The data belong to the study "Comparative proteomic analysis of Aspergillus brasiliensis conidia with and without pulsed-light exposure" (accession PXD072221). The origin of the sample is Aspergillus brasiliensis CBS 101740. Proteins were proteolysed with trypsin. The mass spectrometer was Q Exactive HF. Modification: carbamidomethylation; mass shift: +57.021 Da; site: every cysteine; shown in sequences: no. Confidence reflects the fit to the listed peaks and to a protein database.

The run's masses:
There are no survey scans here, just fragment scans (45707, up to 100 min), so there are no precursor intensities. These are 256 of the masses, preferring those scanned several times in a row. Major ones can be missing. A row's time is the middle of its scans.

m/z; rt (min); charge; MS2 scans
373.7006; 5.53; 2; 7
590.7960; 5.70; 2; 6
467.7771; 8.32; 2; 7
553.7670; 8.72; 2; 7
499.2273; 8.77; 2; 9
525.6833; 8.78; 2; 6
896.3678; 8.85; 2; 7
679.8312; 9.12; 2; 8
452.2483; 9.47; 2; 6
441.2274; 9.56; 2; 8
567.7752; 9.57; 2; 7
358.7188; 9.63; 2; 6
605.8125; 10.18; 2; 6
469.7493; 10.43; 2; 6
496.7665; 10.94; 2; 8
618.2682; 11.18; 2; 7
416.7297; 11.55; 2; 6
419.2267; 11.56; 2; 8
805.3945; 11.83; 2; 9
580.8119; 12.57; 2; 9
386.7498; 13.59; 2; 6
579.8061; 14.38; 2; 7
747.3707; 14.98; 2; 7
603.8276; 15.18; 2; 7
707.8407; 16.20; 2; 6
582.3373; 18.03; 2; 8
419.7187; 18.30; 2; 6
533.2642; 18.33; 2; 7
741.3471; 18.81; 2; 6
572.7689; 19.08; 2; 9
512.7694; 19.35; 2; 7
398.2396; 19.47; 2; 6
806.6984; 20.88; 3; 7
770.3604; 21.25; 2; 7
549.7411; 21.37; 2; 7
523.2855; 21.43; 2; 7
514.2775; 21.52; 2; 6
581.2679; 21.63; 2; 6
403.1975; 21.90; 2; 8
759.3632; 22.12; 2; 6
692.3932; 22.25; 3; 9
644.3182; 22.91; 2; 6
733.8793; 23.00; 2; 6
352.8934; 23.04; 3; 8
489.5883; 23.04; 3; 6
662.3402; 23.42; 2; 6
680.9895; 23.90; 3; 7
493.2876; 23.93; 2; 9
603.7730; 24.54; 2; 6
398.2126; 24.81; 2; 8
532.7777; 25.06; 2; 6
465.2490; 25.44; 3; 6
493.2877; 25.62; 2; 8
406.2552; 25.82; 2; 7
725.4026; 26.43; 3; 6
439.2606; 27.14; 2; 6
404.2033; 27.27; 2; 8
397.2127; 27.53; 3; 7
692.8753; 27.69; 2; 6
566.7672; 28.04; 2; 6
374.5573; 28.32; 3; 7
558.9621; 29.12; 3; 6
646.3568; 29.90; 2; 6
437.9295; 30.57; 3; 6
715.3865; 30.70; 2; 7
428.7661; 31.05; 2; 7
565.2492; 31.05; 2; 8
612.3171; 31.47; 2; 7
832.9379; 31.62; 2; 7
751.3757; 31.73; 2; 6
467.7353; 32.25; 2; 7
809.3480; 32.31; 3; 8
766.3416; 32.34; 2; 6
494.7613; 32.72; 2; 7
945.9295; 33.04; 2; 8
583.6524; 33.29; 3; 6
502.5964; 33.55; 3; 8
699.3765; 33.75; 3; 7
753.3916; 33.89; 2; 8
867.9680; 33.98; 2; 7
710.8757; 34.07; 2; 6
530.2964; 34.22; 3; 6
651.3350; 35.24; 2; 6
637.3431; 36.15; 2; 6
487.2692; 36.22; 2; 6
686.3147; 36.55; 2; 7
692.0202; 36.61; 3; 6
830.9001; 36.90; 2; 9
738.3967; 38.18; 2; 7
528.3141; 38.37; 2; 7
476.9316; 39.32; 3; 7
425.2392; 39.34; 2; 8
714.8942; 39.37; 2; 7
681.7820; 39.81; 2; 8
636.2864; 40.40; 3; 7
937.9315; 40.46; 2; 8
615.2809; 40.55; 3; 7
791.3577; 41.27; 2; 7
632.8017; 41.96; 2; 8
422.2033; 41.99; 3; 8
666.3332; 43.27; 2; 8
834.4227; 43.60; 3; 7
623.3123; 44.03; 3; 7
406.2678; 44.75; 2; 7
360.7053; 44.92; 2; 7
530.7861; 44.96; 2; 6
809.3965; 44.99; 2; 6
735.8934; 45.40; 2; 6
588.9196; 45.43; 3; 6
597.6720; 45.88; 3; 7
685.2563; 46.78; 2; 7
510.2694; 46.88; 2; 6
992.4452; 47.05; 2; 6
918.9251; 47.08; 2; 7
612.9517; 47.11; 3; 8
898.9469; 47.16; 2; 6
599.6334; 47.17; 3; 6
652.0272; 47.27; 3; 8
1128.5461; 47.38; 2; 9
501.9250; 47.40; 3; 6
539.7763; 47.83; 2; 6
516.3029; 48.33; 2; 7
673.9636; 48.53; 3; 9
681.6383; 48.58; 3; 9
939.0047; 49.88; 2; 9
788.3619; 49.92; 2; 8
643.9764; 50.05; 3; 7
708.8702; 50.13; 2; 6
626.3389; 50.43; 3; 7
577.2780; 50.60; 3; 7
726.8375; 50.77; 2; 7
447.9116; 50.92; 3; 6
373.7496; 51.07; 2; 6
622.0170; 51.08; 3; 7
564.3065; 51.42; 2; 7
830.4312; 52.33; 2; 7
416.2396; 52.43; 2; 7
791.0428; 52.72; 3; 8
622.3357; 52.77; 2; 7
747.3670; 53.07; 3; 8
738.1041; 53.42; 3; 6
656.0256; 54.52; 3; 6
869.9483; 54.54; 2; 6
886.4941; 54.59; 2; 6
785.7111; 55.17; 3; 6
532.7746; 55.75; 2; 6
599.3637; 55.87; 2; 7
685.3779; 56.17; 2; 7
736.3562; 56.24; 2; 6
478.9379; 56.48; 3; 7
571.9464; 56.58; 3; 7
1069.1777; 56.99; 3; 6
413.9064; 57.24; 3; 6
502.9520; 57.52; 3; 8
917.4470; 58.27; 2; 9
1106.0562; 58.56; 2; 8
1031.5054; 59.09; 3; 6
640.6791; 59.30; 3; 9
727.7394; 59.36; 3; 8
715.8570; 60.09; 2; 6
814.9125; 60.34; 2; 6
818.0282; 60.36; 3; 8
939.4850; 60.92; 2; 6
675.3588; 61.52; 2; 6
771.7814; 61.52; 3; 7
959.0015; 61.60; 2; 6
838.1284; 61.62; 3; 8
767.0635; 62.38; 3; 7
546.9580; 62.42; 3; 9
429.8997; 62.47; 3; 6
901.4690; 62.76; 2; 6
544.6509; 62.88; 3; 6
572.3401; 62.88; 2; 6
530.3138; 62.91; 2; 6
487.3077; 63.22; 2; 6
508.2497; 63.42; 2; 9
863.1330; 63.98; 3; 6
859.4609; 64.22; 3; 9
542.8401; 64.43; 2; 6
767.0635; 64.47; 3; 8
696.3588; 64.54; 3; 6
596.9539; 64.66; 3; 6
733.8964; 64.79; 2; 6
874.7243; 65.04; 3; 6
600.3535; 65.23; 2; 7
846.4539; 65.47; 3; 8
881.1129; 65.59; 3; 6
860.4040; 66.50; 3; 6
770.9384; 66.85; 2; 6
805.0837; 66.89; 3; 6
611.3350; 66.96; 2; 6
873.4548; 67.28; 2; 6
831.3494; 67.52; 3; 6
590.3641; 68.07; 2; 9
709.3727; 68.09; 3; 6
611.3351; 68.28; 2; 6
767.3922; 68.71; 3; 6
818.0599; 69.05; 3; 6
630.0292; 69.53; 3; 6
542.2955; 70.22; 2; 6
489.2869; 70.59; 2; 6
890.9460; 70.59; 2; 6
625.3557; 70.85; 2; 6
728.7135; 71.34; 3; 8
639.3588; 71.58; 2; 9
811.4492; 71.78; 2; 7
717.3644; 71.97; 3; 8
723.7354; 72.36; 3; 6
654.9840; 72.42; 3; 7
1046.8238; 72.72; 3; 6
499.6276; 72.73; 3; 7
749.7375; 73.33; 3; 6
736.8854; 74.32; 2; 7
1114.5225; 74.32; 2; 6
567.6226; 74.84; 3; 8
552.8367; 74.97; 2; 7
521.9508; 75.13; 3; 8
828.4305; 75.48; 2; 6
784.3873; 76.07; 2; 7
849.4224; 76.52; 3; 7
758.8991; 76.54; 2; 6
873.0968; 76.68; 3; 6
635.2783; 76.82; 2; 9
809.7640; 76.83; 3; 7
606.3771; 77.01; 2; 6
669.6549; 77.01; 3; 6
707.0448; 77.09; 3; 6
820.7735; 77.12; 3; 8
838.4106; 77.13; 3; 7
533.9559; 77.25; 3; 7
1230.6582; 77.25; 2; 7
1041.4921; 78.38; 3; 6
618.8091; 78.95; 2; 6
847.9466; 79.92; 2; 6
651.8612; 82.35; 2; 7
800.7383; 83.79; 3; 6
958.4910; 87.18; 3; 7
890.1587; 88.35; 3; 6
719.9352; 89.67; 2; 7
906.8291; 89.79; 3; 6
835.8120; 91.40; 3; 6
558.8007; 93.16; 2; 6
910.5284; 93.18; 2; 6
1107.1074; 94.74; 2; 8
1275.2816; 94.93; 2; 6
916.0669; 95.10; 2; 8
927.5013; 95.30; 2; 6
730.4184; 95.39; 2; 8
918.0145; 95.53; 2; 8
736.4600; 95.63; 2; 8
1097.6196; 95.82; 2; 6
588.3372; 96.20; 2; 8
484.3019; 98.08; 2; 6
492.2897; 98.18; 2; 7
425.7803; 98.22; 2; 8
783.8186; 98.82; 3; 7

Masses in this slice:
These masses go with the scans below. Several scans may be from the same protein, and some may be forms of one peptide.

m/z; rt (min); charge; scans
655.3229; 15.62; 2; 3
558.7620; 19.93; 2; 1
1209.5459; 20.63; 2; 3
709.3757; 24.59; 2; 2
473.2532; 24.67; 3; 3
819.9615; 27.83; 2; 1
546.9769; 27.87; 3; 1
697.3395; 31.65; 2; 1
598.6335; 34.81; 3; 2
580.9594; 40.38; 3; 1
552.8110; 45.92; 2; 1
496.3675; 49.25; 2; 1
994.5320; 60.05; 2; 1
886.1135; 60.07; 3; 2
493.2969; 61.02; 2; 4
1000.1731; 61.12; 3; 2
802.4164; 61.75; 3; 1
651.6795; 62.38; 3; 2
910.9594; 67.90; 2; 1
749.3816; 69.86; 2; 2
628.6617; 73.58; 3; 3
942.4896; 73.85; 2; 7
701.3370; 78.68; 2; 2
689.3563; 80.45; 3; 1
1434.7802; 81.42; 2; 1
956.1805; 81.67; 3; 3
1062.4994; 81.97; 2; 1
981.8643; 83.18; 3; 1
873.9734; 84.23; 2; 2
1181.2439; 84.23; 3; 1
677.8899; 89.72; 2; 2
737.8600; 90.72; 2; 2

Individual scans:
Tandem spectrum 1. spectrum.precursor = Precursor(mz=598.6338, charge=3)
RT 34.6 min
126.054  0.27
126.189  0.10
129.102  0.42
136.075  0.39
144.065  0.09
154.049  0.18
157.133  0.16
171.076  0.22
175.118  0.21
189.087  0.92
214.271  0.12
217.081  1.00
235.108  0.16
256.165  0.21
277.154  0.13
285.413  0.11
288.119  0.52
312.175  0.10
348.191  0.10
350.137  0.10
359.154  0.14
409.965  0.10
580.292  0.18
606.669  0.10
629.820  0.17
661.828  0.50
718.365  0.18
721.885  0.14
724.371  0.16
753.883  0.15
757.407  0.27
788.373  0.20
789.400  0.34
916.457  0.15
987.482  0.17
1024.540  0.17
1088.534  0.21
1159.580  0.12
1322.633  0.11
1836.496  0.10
Interpreted peaks: 175.118 y1+ | 312.175 y2+ | 788.373 y6+ | 916.457 y7+ | 987.482 y8+ | 1088.534 y9+ | 1159.580 y10+ | 580.292 y10++ | 1322.633 y11+ | 661.828 y11++ | 718.365 y12++ | 753.883 y13++ | 789.400 y14++ | 217.081 b2+ | 288.119 b3+ | 359.154 b4+ | 724.371 y6-CH4SO+ | 1024.540 y9-CH4SO+ | 721.885 y13-CH4SO++ | 757.407 y14-CH4SO++ | 189.087 a2+ | 256.165 internal AAI | 277.154 internal IY | 348.191 internal AIY | 136.075 Imm-Y
Call: SEAAIYATAKDTLM[Oxidation]HR
Match probability: 0.99
Alternatives: none found

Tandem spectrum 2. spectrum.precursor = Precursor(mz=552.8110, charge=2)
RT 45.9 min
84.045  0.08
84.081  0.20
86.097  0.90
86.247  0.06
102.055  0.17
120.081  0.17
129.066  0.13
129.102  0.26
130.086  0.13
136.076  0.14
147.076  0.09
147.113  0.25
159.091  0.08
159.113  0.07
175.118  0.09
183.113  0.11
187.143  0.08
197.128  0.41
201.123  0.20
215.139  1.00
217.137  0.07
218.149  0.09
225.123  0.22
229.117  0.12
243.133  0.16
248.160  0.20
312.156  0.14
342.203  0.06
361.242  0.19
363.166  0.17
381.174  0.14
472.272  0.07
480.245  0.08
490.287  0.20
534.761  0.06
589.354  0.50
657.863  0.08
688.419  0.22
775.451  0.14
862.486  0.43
Interpreted peaks: 147.113 y1+ | 248.160 y2+ | 361.242 y3+ | 490.287 y4+ | 589.354 y5+ | 688.419 y6+ | 775.451 y7+ | 862.486 y8+ | 243.133 b2+ | 129.102 y1-H2O+ | 130.086 y1-NH3+ | 472.272 y4-H2O+ | 225.123 b2-H2O+ | 312.156 b3-H2O+ | 102.055 a1+ | 215.139 a2+ | 183.113 internal LS-H2O | 201.123 internal LS | 229.117 internal VE | 342.203 internal VEL | 84.045 Imm-E-H2O | 84.081 Imm-K-NH3 | 86.097 Imm-L/I
Call: ELSSVVELTK
Match probability: 0.99
Alternatives: none found

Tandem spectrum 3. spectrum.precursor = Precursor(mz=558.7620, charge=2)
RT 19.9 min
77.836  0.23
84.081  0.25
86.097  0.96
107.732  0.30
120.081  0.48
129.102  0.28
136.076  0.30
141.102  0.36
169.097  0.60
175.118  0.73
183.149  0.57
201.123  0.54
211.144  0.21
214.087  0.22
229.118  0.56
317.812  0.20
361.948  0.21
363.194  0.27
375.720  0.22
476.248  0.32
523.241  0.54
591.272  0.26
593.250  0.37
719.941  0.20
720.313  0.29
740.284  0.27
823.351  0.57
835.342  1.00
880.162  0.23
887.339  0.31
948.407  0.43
Interpreted peaks: 175.118 y1+ | 476.248 y4+ | 591.272 y5+ | 720.313 y6+ | 835.342 y7+ | 523.241 y9++ | 169.097 b2+ | 141.102 a2+ | 183.149 internal PI-CO | 201.123 internal ID-CO | 211.144 internal PI | 229.118 internal ID | 86.097 Imm-L/I
Call: APIDEDSVDR
Match probability: 0.99
Alternatives: none found

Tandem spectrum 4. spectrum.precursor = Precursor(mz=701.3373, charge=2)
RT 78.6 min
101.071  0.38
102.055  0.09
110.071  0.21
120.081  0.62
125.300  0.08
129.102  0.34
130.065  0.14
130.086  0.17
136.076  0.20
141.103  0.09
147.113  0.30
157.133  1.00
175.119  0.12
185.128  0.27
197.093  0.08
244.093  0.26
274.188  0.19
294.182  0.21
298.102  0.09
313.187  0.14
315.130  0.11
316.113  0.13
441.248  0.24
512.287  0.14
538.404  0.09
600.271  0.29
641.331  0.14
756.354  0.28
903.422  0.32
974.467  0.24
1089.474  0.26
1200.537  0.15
Interpreted peaks: 147.113 y1+ | 294.182 y2+ | 441.248 y3+ | 512.287 y4+ | 641.331 y5+ | 756.354 y6+ | 903.422 y7+ | 974.467 y8+ | 1089.474 y9+ | 185.128 b2+ | 313.187 b3+ | 129.102 y1-H2O+ | 130.086 y1-NH3+ | 1200.537 y10-NH3+ | 600.271 y10-H2O++ | 157.133 a2+ | 244.093 internal QD | 298.102 internal DEA-H2O | 315.130 internal QDA | 316.113 internal DEA | 101.071 Imm-Q | 102.055 Imm-E | 120.081 Imm-F
Call: AIQDAFDEAFFK
Match probability: 0.99
Alternatives: none found

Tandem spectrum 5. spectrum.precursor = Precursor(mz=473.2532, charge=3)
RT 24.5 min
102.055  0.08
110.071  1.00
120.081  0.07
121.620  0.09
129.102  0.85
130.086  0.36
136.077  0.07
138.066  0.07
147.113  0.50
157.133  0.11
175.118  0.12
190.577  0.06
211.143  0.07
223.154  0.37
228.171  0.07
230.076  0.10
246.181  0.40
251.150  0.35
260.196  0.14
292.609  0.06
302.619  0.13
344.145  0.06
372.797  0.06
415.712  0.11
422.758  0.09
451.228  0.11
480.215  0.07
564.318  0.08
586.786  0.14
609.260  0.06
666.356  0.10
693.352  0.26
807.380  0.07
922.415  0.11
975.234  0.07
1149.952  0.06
Interpreted peaks: 147.113 y1+ | 246.181 y2+ | 251.150 b2+ | 451.228 b4+ | 564.318 b5+ | 693.352 b6+ | 415.712 b7++ | 586.786 b10++ | 129.102 y1-H2O+ | 130.086 y1-NH3+ | 228.171 y2-H2O+ | 223.154 a2+ | 230.076 internal ND | 102.055 Imm-E | 110.071 Imm-H
Call: HLAEIEHLNDVK
Match probability: 0.99
Alternatives: none found

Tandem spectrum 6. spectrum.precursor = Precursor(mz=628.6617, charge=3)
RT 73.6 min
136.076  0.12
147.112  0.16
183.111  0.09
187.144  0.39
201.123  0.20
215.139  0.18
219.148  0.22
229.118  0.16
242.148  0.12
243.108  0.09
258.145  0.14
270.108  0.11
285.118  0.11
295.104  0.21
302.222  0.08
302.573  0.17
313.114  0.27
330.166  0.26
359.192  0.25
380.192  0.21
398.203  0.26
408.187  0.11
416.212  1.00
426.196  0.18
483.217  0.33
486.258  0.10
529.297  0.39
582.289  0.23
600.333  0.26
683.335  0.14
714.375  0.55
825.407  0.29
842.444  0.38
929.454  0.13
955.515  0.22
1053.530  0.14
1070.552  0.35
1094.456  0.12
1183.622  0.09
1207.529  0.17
Interpreted peaks: 147.112 y1+ | 359.192 y3+ | 416.212 y4+ | 529.297 y5+ | 600.333 y6+ | 714.375 y7+ | 955.515 y9+ | 1070.552 y10+ | 1183.622 y11+ | 929.454 b10+ | 398.203 y4-H2O+ | 825.407 y8-NH3+ | 313.114 b4-H2O+ | 426.196 b5-H2O+ | 483.217 b6-H2O+ | 582.289 b7-H2O+ | 683.335 b8-H2O+ | 183.111 internal SI-H2O | 187.144 internal TL-CO | 201.123 internal SI | 215.139 internal TL | 229.118 internal LD | 242.148 internal IQ | 243.108 internal QN | 258.145 internal GSI | 270.108 internal GPD | 330.166 internal TLD
Call: EGGSIGVTLDIQNALGPDK
Match probability: 0.99
Alternatives: none found

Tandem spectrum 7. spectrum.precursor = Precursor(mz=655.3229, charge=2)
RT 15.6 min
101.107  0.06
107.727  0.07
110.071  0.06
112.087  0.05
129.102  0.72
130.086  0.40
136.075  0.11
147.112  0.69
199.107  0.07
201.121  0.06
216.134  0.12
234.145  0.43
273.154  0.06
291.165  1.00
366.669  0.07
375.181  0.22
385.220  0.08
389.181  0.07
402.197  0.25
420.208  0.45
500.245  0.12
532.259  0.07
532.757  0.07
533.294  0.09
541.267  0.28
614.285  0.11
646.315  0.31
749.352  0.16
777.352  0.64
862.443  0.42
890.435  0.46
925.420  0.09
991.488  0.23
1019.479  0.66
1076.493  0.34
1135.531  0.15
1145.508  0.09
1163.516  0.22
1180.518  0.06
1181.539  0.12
Interpreted peaks: 147.112 y1+ | 234.145 y2+ | 291.165 y3+ | 420.208 y4+ | 533.294 y5+ | 925.420 y8+ | 541.267 y9++ | 385.220 b3+ | 500.245 b4+ | 614.285 b5+ | 777.352 b6+ | 389.181 b6++ | 890.435 b7+ | 1019.479 b8+ | 1076.493 b9+ | 1163.516 b10+ | 129.102 y1-H2O+ | 130.086 y1-NH3+ | 216.134 y2-H2O+ | 273.154 y3-H2O+ | 402.197 y4-H2O+ | 532.259 y9-H2O++ | 532.757 y9-NH3++ | 1145.508 b10-H2O+ | 201.121 a2+ | 749.352 a6+ | 862.443 a7+ | 991.488 a8+ | 1135.531 a10+ | 646.315 precursor-H2O++ | 101.107 Imm-K | 112.087 Imm-R-NH3 | 136.075 Imm-Y
Call: LDRDNYIQ[Deamidated]GSK
Match probability: 0.99
Alternatives: none found

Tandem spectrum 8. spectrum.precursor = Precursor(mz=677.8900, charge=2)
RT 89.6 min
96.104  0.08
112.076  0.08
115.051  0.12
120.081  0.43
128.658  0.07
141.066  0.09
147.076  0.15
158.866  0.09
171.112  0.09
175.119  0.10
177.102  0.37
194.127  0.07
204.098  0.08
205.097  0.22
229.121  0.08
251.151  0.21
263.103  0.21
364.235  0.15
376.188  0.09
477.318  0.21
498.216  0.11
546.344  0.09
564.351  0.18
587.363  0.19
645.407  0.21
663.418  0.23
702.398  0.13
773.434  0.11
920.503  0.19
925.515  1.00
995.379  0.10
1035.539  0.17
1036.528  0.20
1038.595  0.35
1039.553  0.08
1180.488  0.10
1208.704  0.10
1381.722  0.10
Interpreted peaks: 147.076 y2+ | 204.098 y3+ | 251.151 b2+ | 364.235 b3+ | 477.318 b4+ | 564.351 b5+ | 663.418 b6+ | 925.515 b8+ | 1038.595 b9+ | 1208.704 b11+ | 546.344 b5-H2O+ | 645.407 b6-H2O+ | 115.051 internal GG | 171.112 internal LG | 263.103 internal FD | 376.188 internal FDL | 120.081 Imm-F
Call: HLLLSVFDLLGGA
Match probability: 0.99
Alternatives: none found
Probable co-eluting peptide: GFLDFADWLIR (2+, m/z 676.85): 175.119 y1+ | 205.097 b2+ | 587.363 y4+ | 702.398 y5+ | 773.434 y6+ | 920.503 y7+

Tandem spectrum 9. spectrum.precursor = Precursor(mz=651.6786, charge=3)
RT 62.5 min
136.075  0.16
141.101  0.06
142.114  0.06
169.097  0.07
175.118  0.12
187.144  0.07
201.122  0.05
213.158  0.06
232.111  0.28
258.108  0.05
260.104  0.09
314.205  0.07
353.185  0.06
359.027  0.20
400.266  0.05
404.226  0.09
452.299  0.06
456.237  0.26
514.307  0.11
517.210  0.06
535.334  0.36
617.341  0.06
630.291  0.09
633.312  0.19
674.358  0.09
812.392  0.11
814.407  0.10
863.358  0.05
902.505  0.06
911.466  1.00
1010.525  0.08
Interpreted peaks: 175.118 y1+ | 400.266 y3+ | 514.307 y4+ | 814.407 y7+ | 911.466 y8+ | 456.237 y8++ | 1010.525 y9+ | 260.104 b2+ | 517.210 b4+ | 630.291 b5+ | 812.392 b7-H2O+ | 232.111 a2+ | 201.122 internal LS | 213.158 internal LV | 258.108 internal EQ | 314.205 internal LLS
Call: CVEQLLSLVPNADNPKR
Match probability: 0.99
Alternatives: none found

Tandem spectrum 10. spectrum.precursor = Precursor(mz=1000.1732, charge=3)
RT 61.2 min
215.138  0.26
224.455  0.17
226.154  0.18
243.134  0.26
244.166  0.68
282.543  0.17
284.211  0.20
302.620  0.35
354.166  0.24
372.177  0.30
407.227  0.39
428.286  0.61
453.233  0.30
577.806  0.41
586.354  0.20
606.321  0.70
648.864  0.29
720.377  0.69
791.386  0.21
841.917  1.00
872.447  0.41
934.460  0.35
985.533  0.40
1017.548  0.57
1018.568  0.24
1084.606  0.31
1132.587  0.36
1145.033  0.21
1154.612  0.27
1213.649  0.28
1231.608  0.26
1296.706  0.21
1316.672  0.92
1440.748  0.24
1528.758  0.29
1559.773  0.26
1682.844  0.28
Interpreted peaks: 244.166 y2+ | 407.227 y3+ | 1132.587 y10+ | 1316.672 y12+ | 1559.773 y15+ | 1017.548 b8+ | 1154.612 b9+ | 577.806 b9++ | 606.321 b10++ | 720.377 b12++ | 1682.844 b15+ | 841.917 b15++ | 226.154 y2-H2O+ | 1145.033 b21-H2O++ | 1231.608 b23-NH3++ | 215.138 internal LT
Call: WRYPSLTIHGIN[Deamidated]GADPSPNQTTAIYPK
Match probability: 0.40
Alternatives: none found

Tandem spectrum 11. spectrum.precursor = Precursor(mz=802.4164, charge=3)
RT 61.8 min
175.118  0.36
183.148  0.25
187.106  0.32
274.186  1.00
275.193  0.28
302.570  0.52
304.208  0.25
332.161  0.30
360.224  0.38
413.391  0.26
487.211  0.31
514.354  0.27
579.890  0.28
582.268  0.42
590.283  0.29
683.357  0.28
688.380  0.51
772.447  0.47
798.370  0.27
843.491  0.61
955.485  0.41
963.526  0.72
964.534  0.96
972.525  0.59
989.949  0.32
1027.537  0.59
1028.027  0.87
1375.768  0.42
Interpreted peaks: 360.224 y3+ | 772.447 y7+ | 843.491 y8+ | 972.525 y9+ | 1027.537 y19++ | 187.106 b2+ | 332.161 b3-H2O+ | 582.268 internal PAEFH
Call: VSYPAEFHSQTAIEAAEIVNVK selected as M+2
Match probability: 0.90
Alternatives: none found

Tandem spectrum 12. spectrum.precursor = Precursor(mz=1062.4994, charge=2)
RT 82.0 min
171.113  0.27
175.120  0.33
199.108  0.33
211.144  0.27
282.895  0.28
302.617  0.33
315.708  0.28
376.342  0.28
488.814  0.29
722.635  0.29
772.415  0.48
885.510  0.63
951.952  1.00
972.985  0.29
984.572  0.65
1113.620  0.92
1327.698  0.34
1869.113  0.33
Interpreted peaks: 175.120 y1+ | 772.415 y6+ | 885.510 y7+ | 984.572 y8+ | 1113.620 y9+ | 1327.698 y11+ | 951.952 y16++ | 171.113 internal PT-CO | 199.108 internal PT
Call: GYPTDM[Oxidation]DDVEVINQLLER selected as M+1
Match probability: 0.90
Alternatives: none found

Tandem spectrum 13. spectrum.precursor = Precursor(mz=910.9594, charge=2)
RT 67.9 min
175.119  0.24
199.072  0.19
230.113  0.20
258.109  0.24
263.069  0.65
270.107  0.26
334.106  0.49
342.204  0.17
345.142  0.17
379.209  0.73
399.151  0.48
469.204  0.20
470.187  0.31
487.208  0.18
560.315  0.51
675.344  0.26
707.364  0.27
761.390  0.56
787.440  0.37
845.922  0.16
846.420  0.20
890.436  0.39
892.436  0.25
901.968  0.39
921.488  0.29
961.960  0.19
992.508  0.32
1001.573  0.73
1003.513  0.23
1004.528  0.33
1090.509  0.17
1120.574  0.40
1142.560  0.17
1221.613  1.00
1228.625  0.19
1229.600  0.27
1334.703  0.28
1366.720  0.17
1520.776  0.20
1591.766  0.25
Interpreted peaks: 175.119 y1+ | 560.315 y5+ | 675.344 y6+ | 921.488 y8+ | 992.508 y9+ | 1120.574 y10+ | 1221.613 y11+ | 1334.703 y12+ | 1520.776 y14+ | 230.113 b2+ | 487.208 b5+ | 399.151 b4-NH3+ | 469.204 b5-H2O+ | 470.187 b5-NH3+ | 901.968 precursor-H2O++ | 258.109 internal ADA
Call: QTADAITQAFVDGQSLR
Match probability: 0.99
Alternatives: none found

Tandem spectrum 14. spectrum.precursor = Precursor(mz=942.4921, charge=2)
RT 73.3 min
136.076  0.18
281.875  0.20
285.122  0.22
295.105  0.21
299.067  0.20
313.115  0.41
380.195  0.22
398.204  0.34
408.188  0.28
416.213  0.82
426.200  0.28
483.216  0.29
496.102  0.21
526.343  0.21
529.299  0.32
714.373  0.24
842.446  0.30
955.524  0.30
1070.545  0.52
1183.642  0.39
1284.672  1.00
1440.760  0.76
The same neutral mass as scan 6, at another charge and at about the same time. Recurring here: that scan's y4+, y5+, y7+, y9+, y10+ and y11+.
Interpreted peaks: 416.213 y4+ | 529.299 y5+ | 714.373 y7+ | 842.446 y8+ | 955.524 y9+ | 1070.545 y10+ | 1183.642 y11+ | 1284.672 y12+ | 1440.760 y14+ | 398.204 y4-H2O+ | 313.115 b4-H2O+ | 426.200 b5-H2O+ | 483.216 b6-H2O+
Call: EGGSIGVTLDIQNALGPDK
Match probability: 0.99
Alternatives: none found

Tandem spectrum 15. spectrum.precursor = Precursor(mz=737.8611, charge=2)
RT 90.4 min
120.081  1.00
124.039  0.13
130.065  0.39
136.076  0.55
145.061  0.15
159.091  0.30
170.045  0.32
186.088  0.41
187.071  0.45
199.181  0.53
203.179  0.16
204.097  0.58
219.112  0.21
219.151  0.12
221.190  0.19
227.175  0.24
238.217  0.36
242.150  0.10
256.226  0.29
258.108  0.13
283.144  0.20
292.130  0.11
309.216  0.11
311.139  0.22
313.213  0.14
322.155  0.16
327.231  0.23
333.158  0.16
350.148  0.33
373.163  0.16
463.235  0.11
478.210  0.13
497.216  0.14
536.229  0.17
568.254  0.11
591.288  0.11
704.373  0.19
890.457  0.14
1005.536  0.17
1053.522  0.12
Interpreted peaks: 204.097 y2+ | 227.175 b2+ | 704.373 b6+ | 890.457 b7+ | 1053.522 b8+ | 186.088 y2-H2O+ | 187.071 y2-NH3+ | 258.108 y3-NH3+ | 199.181 a2+ | 219.112 internal FA | 242.150 internal LGA | 283.144 internal YF-CO | 292.130 internal GAY | 311.139 internal YF | 322.155 internal YW-CO | 333.158 internal FAN | 350.148 internal YW | 373.163 internal WW | 478.210 internal GAYW | 497.216 internal WYF | 536.229 internal YWW | 568.254 internal WYFA | 120.081 Imm-F | 136.076 Imm-Y | 159.091 Imm-W
Call: LLGAYWWYFANA
Match probability: 0.90
Alternatives: none found

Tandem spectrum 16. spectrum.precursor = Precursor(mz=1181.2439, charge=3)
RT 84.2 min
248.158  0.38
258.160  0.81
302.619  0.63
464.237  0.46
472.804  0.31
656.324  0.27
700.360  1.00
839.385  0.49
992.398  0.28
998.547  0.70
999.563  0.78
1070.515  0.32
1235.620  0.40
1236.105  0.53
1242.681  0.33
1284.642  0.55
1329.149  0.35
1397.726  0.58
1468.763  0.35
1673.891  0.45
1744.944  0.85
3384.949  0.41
Interpreted peaks: 248.158 y2+ | 464.237 y4+ | 700.360 y6+ | 1284.642 y11+ | 1397.726 y12+ | 1468.763 y13+ | 1236.105 y22++ | 1329.149 y24++ | 1070.515 b10+ | 258.160 a2+
Call: WVEGGLLEGEPVNAN[Deamidated]DLDYALENDLIHVSETK selected as M+1
Match probability: 0.40
Alternatives: WVEGGLLEGEPVN[Deamidated]ANDLDYALENDLIHVSETK selected as M+1, probability 0.40; WVEGGLLEGEPVNANDLDYALENDLIHVSETK selected as M+2, probability 0.10

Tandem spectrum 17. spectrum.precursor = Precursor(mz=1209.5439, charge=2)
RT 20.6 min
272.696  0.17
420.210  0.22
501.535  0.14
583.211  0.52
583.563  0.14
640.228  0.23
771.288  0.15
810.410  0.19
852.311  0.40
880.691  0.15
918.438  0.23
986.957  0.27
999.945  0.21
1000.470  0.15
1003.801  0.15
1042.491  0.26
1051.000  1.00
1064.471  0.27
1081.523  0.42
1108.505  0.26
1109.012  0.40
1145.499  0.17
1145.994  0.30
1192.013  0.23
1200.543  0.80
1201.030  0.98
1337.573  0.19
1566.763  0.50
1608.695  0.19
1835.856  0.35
Interpreted peaks: 420.210 y4+ | 810.410 y7+ | 1081.523 y9+ | 1566.763 y13+ | 1835.856 y16+ | 918.438 y16++ | 986.957 y17++ | 1051.000 y19++ | 1108.505 y20++ | 583.211 b6+ | 640.228 b7+ | 852.311 b9+ | 1337.573 b13+ | 1608.695 b15+ | 999.945 b18++ | 1064.471 b19++ | 1042.491 y19-NH3++ | 1200.543 precursor-H2O++ | 1201.030 precursor-NH3++ | 1109.012 y20++ iso1
Call: SDDGAHGPDEKLDRDNYIQ[Deamidated]GSK
Match probability: 0.90
Alternatives: none found

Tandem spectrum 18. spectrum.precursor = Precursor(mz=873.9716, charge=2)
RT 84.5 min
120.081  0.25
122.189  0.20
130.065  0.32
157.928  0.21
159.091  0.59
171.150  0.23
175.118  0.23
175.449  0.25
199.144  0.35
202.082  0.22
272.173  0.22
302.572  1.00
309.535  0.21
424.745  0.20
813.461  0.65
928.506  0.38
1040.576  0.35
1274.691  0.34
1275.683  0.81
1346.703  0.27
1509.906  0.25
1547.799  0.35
Interpreted peaks: no assignments
Call: no reliable match

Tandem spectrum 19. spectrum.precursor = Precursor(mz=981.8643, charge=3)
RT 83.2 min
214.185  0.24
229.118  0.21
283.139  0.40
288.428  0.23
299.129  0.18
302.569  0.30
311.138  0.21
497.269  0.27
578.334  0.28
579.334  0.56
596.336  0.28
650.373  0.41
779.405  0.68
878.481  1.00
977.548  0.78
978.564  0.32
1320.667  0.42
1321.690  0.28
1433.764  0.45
Interpreted peaks: 579.334 y5+ | 650.373 y6+ | 779.405 y7+ | 878.481 y8+ | 977.548 y9+ | 1433.764 y13+ | 497.269 b5+ | 229.118 internal LD | 283.139 internal PNA | 596.336 internal PNALTV
Call: TIPNALTVTLNDGTVLDEVVVEAPLGHR
Match probability: 0.90
Alternatives: none found

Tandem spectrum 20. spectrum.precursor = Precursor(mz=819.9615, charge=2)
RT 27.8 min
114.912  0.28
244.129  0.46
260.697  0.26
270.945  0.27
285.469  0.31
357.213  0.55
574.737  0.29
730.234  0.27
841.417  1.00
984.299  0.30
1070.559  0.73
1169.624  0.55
Interpreted peaks: 841.417 y7+ | 1070.559 y9+ | 1169.624 y10+ | 244.129 b3+ | 357.213 b4+
Call: GSVLIVTKPDQTQPR
Match probability: 0.90
Alternatives: none found

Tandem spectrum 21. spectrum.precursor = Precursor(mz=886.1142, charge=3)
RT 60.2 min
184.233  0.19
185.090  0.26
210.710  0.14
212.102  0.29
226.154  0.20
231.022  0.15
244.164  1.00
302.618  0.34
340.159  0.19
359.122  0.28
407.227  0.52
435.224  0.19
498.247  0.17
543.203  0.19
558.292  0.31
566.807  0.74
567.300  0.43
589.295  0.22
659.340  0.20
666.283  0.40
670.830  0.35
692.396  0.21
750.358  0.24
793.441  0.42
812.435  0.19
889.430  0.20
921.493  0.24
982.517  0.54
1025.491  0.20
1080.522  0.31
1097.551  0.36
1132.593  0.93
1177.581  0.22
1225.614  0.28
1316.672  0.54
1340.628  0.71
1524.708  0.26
Interpreted peaks: 244.164 y2+ | 407.227 y3+ | 692.396 y6+ | 793.441 y7+ | 921.493 y8+ | 1132.593 y10+ | 566.807 y10++ | 1316.672 y12+ | 812.435 b7+ | 435.224 b8++ | 982.517 b9+ | 1097.551 b10+ | 1225.614 b12+ | 1340.628 b13+ | 670.830 b13++ | 1524.708 b15+ | 226.154 y2-H2O+ | 558.292 y10-NH3++ | 1080.522 b10-NH3+ | 185.090 internal PS | 212.102 internal PN | 340.159 internal PNQ
Call: YPSLTIHGIN[Deamidated]GADPSPNQTTAIYPK
Match probability: 0.98
Alternatives: none found

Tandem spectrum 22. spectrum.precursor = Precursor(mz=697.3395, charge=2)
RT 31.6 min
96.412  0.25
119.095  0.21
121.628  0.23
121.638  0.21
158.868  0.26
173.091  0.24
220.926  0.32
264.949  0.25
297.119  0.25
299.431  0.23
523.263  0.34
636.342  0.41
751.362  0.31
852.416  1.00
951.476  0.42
Interpreted peaks: 523.263 y4+ | 636.342 y5+ | 751.362 y6+ | 852.416 y7+ | 951.476 y8+ | 297.119 b4-H2O+ | 173.091 a2+
Call: EAGGQVTDIYGQR
Match probability: 0.90
Alternatives: none found

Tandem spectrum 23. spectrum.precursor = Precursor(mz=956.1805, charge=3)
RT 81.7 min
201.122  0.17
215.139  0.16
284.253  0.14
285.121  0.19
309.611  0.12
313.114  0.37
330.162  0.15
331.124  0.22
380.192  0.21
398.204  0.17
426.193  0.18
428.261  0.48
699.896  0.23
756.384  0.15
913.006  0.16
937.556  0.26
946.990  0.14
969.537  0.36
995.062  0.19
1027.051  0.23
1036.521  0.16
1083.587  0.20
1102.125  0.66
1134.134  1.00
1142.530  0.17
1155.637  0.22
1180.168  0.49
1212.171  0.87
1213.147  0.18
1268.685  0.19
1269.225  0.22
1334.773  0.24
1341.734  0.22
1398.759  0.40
Interpreted peaks: 428.261 y4+ | 1341.734 y12+ | 1398.759 y13+ | 699.896 y13++ | 913.006 y17++ | 969.537 y18++ | 1027.051 y19++ | 1083.587 y20++ | 1134.134 y21++ | 1212.171 y23++ | 331.124 b4+ | 1268.685 b25++ | 1334.773 y13-CH4SO+ | 995.062 y19-CH4SO++ | 1102.125 y21-CH4SO++ | 1180.168 y23-CH4SO++ | 313.114 b4-H2O+ | 426.193 b5-H2O+ | 201.122 internal SI | 215.139 internal TL | 398.204 internal GPDK
Call: EGGSIGVTLDIQNALGPDKSIM[Oxidation]LLPVGR
Match probability: 0.90
Alternatives: none found

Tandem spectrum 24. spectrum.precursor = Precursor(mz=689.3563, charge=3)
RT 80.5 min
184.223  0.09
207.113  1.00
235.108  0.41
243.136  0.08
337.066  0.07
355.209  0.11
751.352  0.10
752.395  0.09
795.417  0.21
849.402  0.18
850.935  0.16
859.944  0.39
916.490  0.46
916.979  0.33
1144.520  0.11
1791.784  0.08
Interpreted peaks: 355.209 y3+ | 849.402 y7+ | 795.417 y14++ | 859.944 y15++ | 916.490 y16++ | 235.108 b2+ | 850.935 y15-H2O++ | 207.113 a2+ | 243.136 internal LE
Call: SFLESVIRDAVTYTEHAK
Match probability: 0.90
Alternatives: none found

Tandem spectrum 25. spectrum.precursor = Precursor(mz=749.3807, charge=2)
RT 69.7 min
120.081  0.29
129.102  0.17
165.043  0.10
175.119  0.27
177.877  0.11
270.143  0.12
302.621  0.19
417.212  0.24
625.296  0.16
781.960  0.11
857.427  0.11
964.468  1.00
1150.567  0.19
Interpreted peaks: 175.119 y1+ | 625.296 y5+ | 964.468 y8+ | 1150.567 y10+ | 417.212 b4-H2O+ | 120.081 Imm-F
Call: FSLSVPLESYEAR
Match probability: 0.90
Alternatives: none found

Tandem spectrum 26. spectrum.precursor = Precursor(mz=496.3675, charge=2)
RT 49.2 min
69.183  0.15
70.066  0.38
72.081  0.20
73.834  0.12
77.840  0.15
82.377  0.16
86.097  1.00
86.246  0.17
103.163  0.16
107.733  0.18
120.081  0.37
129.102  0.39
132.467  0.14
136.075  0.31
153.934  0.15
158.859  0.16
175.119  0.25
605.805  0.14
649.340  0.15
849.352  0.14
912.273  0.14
Interpreted peaks: no assignments
Call: no peptide assigned

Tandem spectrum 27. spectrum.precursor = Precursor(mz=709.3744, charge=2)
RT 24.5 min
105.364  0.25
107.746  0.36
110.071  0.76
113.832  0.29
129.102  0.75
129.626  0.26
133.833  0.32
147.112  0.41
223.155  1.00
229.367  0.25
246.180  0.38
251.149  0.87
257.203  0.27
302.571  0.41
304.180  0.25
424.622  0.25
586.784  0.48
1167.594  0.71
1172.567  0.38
The same neutral mass as scan 5, in a different charge state and at about the same time. The peaks in common include scan 5's b2+, b10++, y1+ and y2+.
Interpreted peaks: 147.112 y1+ | 246.180 y2+ | 1167.594 y10+ | 251.149 b2+ | 1172.567 b10+ | 586.784 b10++ | 129.102 y1-H2O+ | 223.155 a2+ | 110.071 Imm-H
Call: HLAEIEHLNDVK
Match probability: 0.90
Alternatives: none found

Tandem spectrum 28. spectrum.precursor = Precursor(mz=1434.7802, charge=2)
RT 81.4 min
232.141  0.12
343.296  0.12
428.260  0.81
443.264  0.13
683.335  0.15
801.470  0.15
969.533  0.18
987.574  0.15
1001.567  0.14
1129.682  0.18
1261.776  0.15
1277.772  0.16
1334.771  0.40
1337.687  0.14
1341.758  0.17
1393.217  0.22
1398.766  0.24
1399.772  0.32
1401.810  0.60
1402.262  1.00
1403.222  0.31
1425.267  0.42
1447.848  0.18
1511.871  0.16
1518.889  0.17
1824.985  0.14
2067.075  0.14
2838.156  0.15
Interpreted peaks: 232.141 y2+ | 428.260 y4+ | 801.470 y7+ | 1001.567 y9+ | 1129.682 y10+ | 1341.758 y12+ | 1398.766 y13+ | 1511.871 y14+ | 1824.985 y17+ | 969.533 y18++ | 1334.771 y13-CH4SO+ | 1518.889 y15-CH4SO+ | 683.335 b8-H2O+ | 1337.687 b14-H2O+ | 1425.267 precursor-NH3++ | 1399.772 y13+ iso1
Call: EGGSIGVTLDIQNALGPDKSIM[Oxidation]LLPVGR selected as M+2
Match probability: 0.90
Alternatives: none found

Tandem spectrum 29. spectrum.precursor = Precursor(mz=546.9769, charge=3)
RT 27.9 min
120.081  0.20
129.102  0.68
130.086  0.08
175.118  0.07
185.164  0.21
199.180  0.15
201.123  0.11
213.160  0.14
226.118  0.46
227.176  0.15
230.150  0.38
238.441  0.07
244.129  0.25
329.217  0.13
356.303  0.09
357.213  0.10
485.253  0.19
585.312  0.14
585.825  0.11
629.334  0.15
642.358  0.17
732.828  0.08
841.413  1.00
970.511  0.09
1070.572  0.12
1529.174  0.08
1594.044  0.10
The same neutral mass as scan 20, at another charge and at about the same time. Shared peaks include scan 20's b3+, b4+ and y7+.
Interpreted peaks: 175.118 y1+ | 629.334 y5+ | 841.413 y7+ | 485.253 y8++ | 585.312 y10++ | 244.129 b3+ | 357.213 b4+ | 226.118 b3-H2O+ | 329.217 a4+ | 185.164 internal VL-CO | 199.180 internal LI-CO | 201.123 internal VT | 213.160 internal VL | 227.176 internal LI | 230.150 internal TK
Call: GSVLIVTKPDQTQPR
Match probability: 0.99
Alternatives: none found

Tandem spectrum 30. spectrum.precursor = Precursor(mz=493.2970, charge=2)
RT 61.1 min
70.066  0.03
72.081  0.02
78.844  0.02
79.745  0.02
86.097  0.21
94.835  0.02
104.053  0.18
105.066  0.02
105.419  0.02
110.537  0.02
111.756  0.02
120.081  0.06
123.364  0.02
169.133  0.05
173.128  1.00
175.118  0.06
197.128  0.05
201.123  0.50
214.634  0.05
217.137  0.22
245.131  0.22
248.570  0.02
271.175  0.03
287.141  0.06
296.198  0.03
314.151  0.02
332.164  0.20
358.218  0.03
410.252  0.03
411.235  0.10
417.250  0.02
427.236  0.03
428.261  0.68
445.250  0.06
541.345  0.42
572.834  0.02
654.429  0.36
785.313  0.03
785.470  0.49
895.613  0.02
Interpreted peaks: 175.118 y1+ | 428.261 y4+ | 214.634 y4++ | 541.345 y5+ | 271.175 y5++ | 654.429 y6+ | 785.470 y7+ | 201.123 b2+ | 332.164 b3+ | 445.250 b4+ | 410.252 y4-H2O+ | 411.235 y4-NH3+ | 314.151 b3-H2O+ | 427.236 b4-H2O+ | 173.128 a2+ | 417.250 a4+ | 169.133 internal PV-CO | 197.128 internal PV | 217.137 internal IM-CO | 245.131 internal IM | 358.218 internal IML | 70.066 Imm-P | 72.081 Imm-V | 86.097 Imm-L/I | 104.053 Imm-M
Call: SIMLLPVGR
Match probability: 0.99
Alternatives: none found

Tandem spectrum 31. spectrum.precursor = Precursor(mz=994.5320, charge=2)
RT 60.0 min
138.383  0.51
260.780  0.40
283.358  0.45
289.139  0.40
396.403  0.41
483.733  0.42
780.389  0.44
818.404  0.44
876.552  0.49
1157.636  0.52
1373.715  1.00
Interpreted peaks: 818.404 y7+ | 1157.636 y10+ | 1373.715 y12+
Call: EALTTVSEIILKDNGEQK
Match probability: 0.60
Alternatives: none found

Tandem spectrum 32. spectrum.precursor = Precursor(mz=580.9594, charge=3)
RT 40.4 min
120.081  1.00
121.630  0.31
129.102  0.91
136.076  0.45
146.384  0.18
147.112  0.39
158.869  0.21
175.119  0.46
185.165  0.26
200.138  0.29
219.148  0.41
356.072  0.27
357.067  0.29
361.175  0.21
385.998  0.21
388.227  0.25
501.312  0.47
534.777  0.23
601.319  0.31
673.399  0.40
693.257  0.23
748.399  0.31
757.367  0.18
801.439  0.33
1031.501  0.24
Interpreted peaks: 175.119 y1+ | 388.227 y4+ | 501.312 y5+ | 673.399 y7+ | 200.138 b2+ | 757.367 b7+ | 136.076 Imm-Y
Call: AKLEADEYM[Oxidation]TALAAAR selected as M+1
Match probability: 0.90
Alternatives: none found

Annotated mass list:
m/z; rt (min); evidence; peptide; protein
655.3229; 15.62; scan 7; LDRDNYIQ[Deamidated]GSK; Peptidase M20 dimerisation domain-containing protein (A0A1L9U3D3)
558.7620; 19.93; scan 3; APIDEDSVDR; Coatomer subunit beta (A0A1L9UQ15)
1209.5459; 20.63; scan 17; SDDGAHGPDEKLDRDNYIQ[Deamidated]GSK; Peptidase M20 dimerisation domain-containing protein (A0A1L9U3D3)
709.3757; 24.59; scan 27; HLAEIEHLNDVK; Oleate hydratase (A0A1L9U9A2)
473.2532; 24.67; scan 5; HLAEIEHLNDVK; Oleate hydratase (A0A1L9U9A2)
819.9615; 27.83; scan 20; GSVLIVTKPDQTQPR; PhoD-like phosphatase domain-containing protein (A0A1L9UR14)
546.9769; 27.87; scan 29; GSVLIVTKPDQTQPR; PhoD-like phosphatase domain-containing protein (A0A1L9UR14)
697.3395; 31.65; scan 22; EAGGQVTDIYGQR; 3'(2'),5'-bisphosphate nucleotidase (A0A1L9V278)
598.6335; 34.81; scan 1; SEAAIYATAKDTLM[Oxidation]HR; Peptidase M20 dimerisation domain-containing protein (A0A1L9U3D3)
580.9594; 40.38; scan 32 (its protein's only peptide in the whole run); AKLEADEYM[Oxidation]TALAAAR selected as M+1; NAD(P)-binding domain-containing protein (A0A1L9UJL6) (rests on one peptide)
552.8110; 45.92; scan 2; ELSSVVELTK; ATP synthase subunit 4 (A0A1L9UJ08)
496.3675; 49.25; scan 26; unlabelled; -
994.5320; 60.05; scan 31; EALTTVSEIILKDNGEQK (uncertain); Oleate hydratase (A0A1L9U9A2), if the peptide is right
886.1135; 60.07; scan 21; YPSLTIHGIN[Deamidated]GADPSPNQTTAIYPK; Peptidase M20 dimerisation domain-containing protein (A0A1L9U3D3)
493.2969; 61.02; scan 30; SIMLLPVGR; Peptidase M20 dimerisation domain-containing protein (A0A1L9U3D3)
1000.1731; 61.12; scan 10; WRYPSLTIHGIN[Deamidated]GADPSPNQTTAIYPK (only a guess); Peptidase M20 dimerisation domain-containing protein (A0A1L9U3D3), if the peptide is right
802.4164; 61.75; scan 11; VSYPAEFHSQTAIEAAEIVNVK selected as M+2; 2-methylcitrate dehydratase (A0A1L9UBK0)
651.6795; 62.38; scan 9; CVEQLLSLVPNADNPKR; Oleate hydratase (A0A1L9U9A2)
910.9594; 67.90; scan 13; QTADAITQAFVDGQSLR; 2-methylcitrate dehydratase (A0A1L9UBK0)
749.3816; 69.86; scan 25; FSLSVPLESYEAR; PhoD-like phosphatase domain-containing protein (A0A1L9UR14)
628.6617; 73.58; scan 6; EGGSIGVTLDIQNALGPDK; Peptidase M20 dimerisation domain-containing protein (A0A1L9U3D3)
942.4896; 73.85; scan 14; EGGSIGVTLDIQNALGPDK; Peptidase M20 dimerisation domain-containing protein (A0A1L9U3D3)
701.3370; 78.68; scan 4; AIQDAFDEAFFK; Oleate hydratase (A0A1L9U9A2)
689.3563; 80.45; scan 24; SFLESVIRDAVTYTEHAK; a variant or close relative of Histone H4 (A0A1L9UPB4)
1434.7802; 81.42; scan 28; EGGSIGVTLDIQNALGPDKSIM[Oxidation]LLPVGR selected as M+2; Peptidase M20 dimerisation domain-containing protein (A0A1L9U3D3)
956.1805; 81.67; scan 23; EGGSIGVTLDIQNALGPDKSIM[Oxidation]LLPVGR; Peptidase M20 dimerisation domain-containing protein (A0A1L9U3D3)
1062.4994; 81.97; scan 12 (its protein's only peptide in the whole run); GYPTDM[Oxidation]DDVEVINQLLER selected as M+1; AB hydrolase-1 domain-containing protein (A0A1L9U3D4) (rests on one peptide)
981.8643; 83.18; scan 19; TIPNALTVTLNDGTVLDEVVVEAPLGHR; 2-methylcitrate dehydratase (A0A1L9UBK0)
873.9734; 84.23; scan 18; unlabelled; -
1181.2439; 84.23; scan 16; WVEGGLLEGEPVNAN[Deamidated]DLDYALENDLIHVSETK selected as M+1 (uncertain); Eukaryotic translation initiation factor 3 subunit L (A0A1L9UJP0)
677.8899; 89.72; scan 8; HLLLSVFDLLGGA; Oleate hydratase (A0A1L9U9A2)
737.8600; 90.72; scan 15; LLGAYWWYFANA; Peptidase M20 dimerisation domain-containing protein (A0A1L9U3D3)

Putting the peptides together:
- Scans 1, 6, 7, 14, 15, 17, 21, 23, 28 and 30: 8 peptides of Peptidase M20 dimerisation domain-containing protein (ASPBRDRAFT_164186, A0A1L9U3D3). These scans cover residues 260-275, 278-302 and 382-443 of its 443 residues. Scan 10 may belong here too.
- Scans 4, 5, 8, 9 and 27: 4 peptides of Oleate hydratase (ASPBRDRAFT_133809, A0A1L9U9A2). These scans cover residues 81-97, 161-172, 201-212 and 526-538 of its 538 residues. Scan 31 may belong here too.
- Scans 11, 13 and 19: 3 peptides of 2-methylcitrate dehydratase (ASPBRDRAFT_46365, A0A1L9UBK0). These scans cover residues 258-274, 350-371 and 470-497 of its 558 residues.
- Scans 20, 25 and 29: 2 peptides of PhoD-like phosphatase domain-containing protein (ASPBRDRAFT_54107, A0A1L9UR14). These scans cover residues 47-61 and 104-116 of its 722 residues.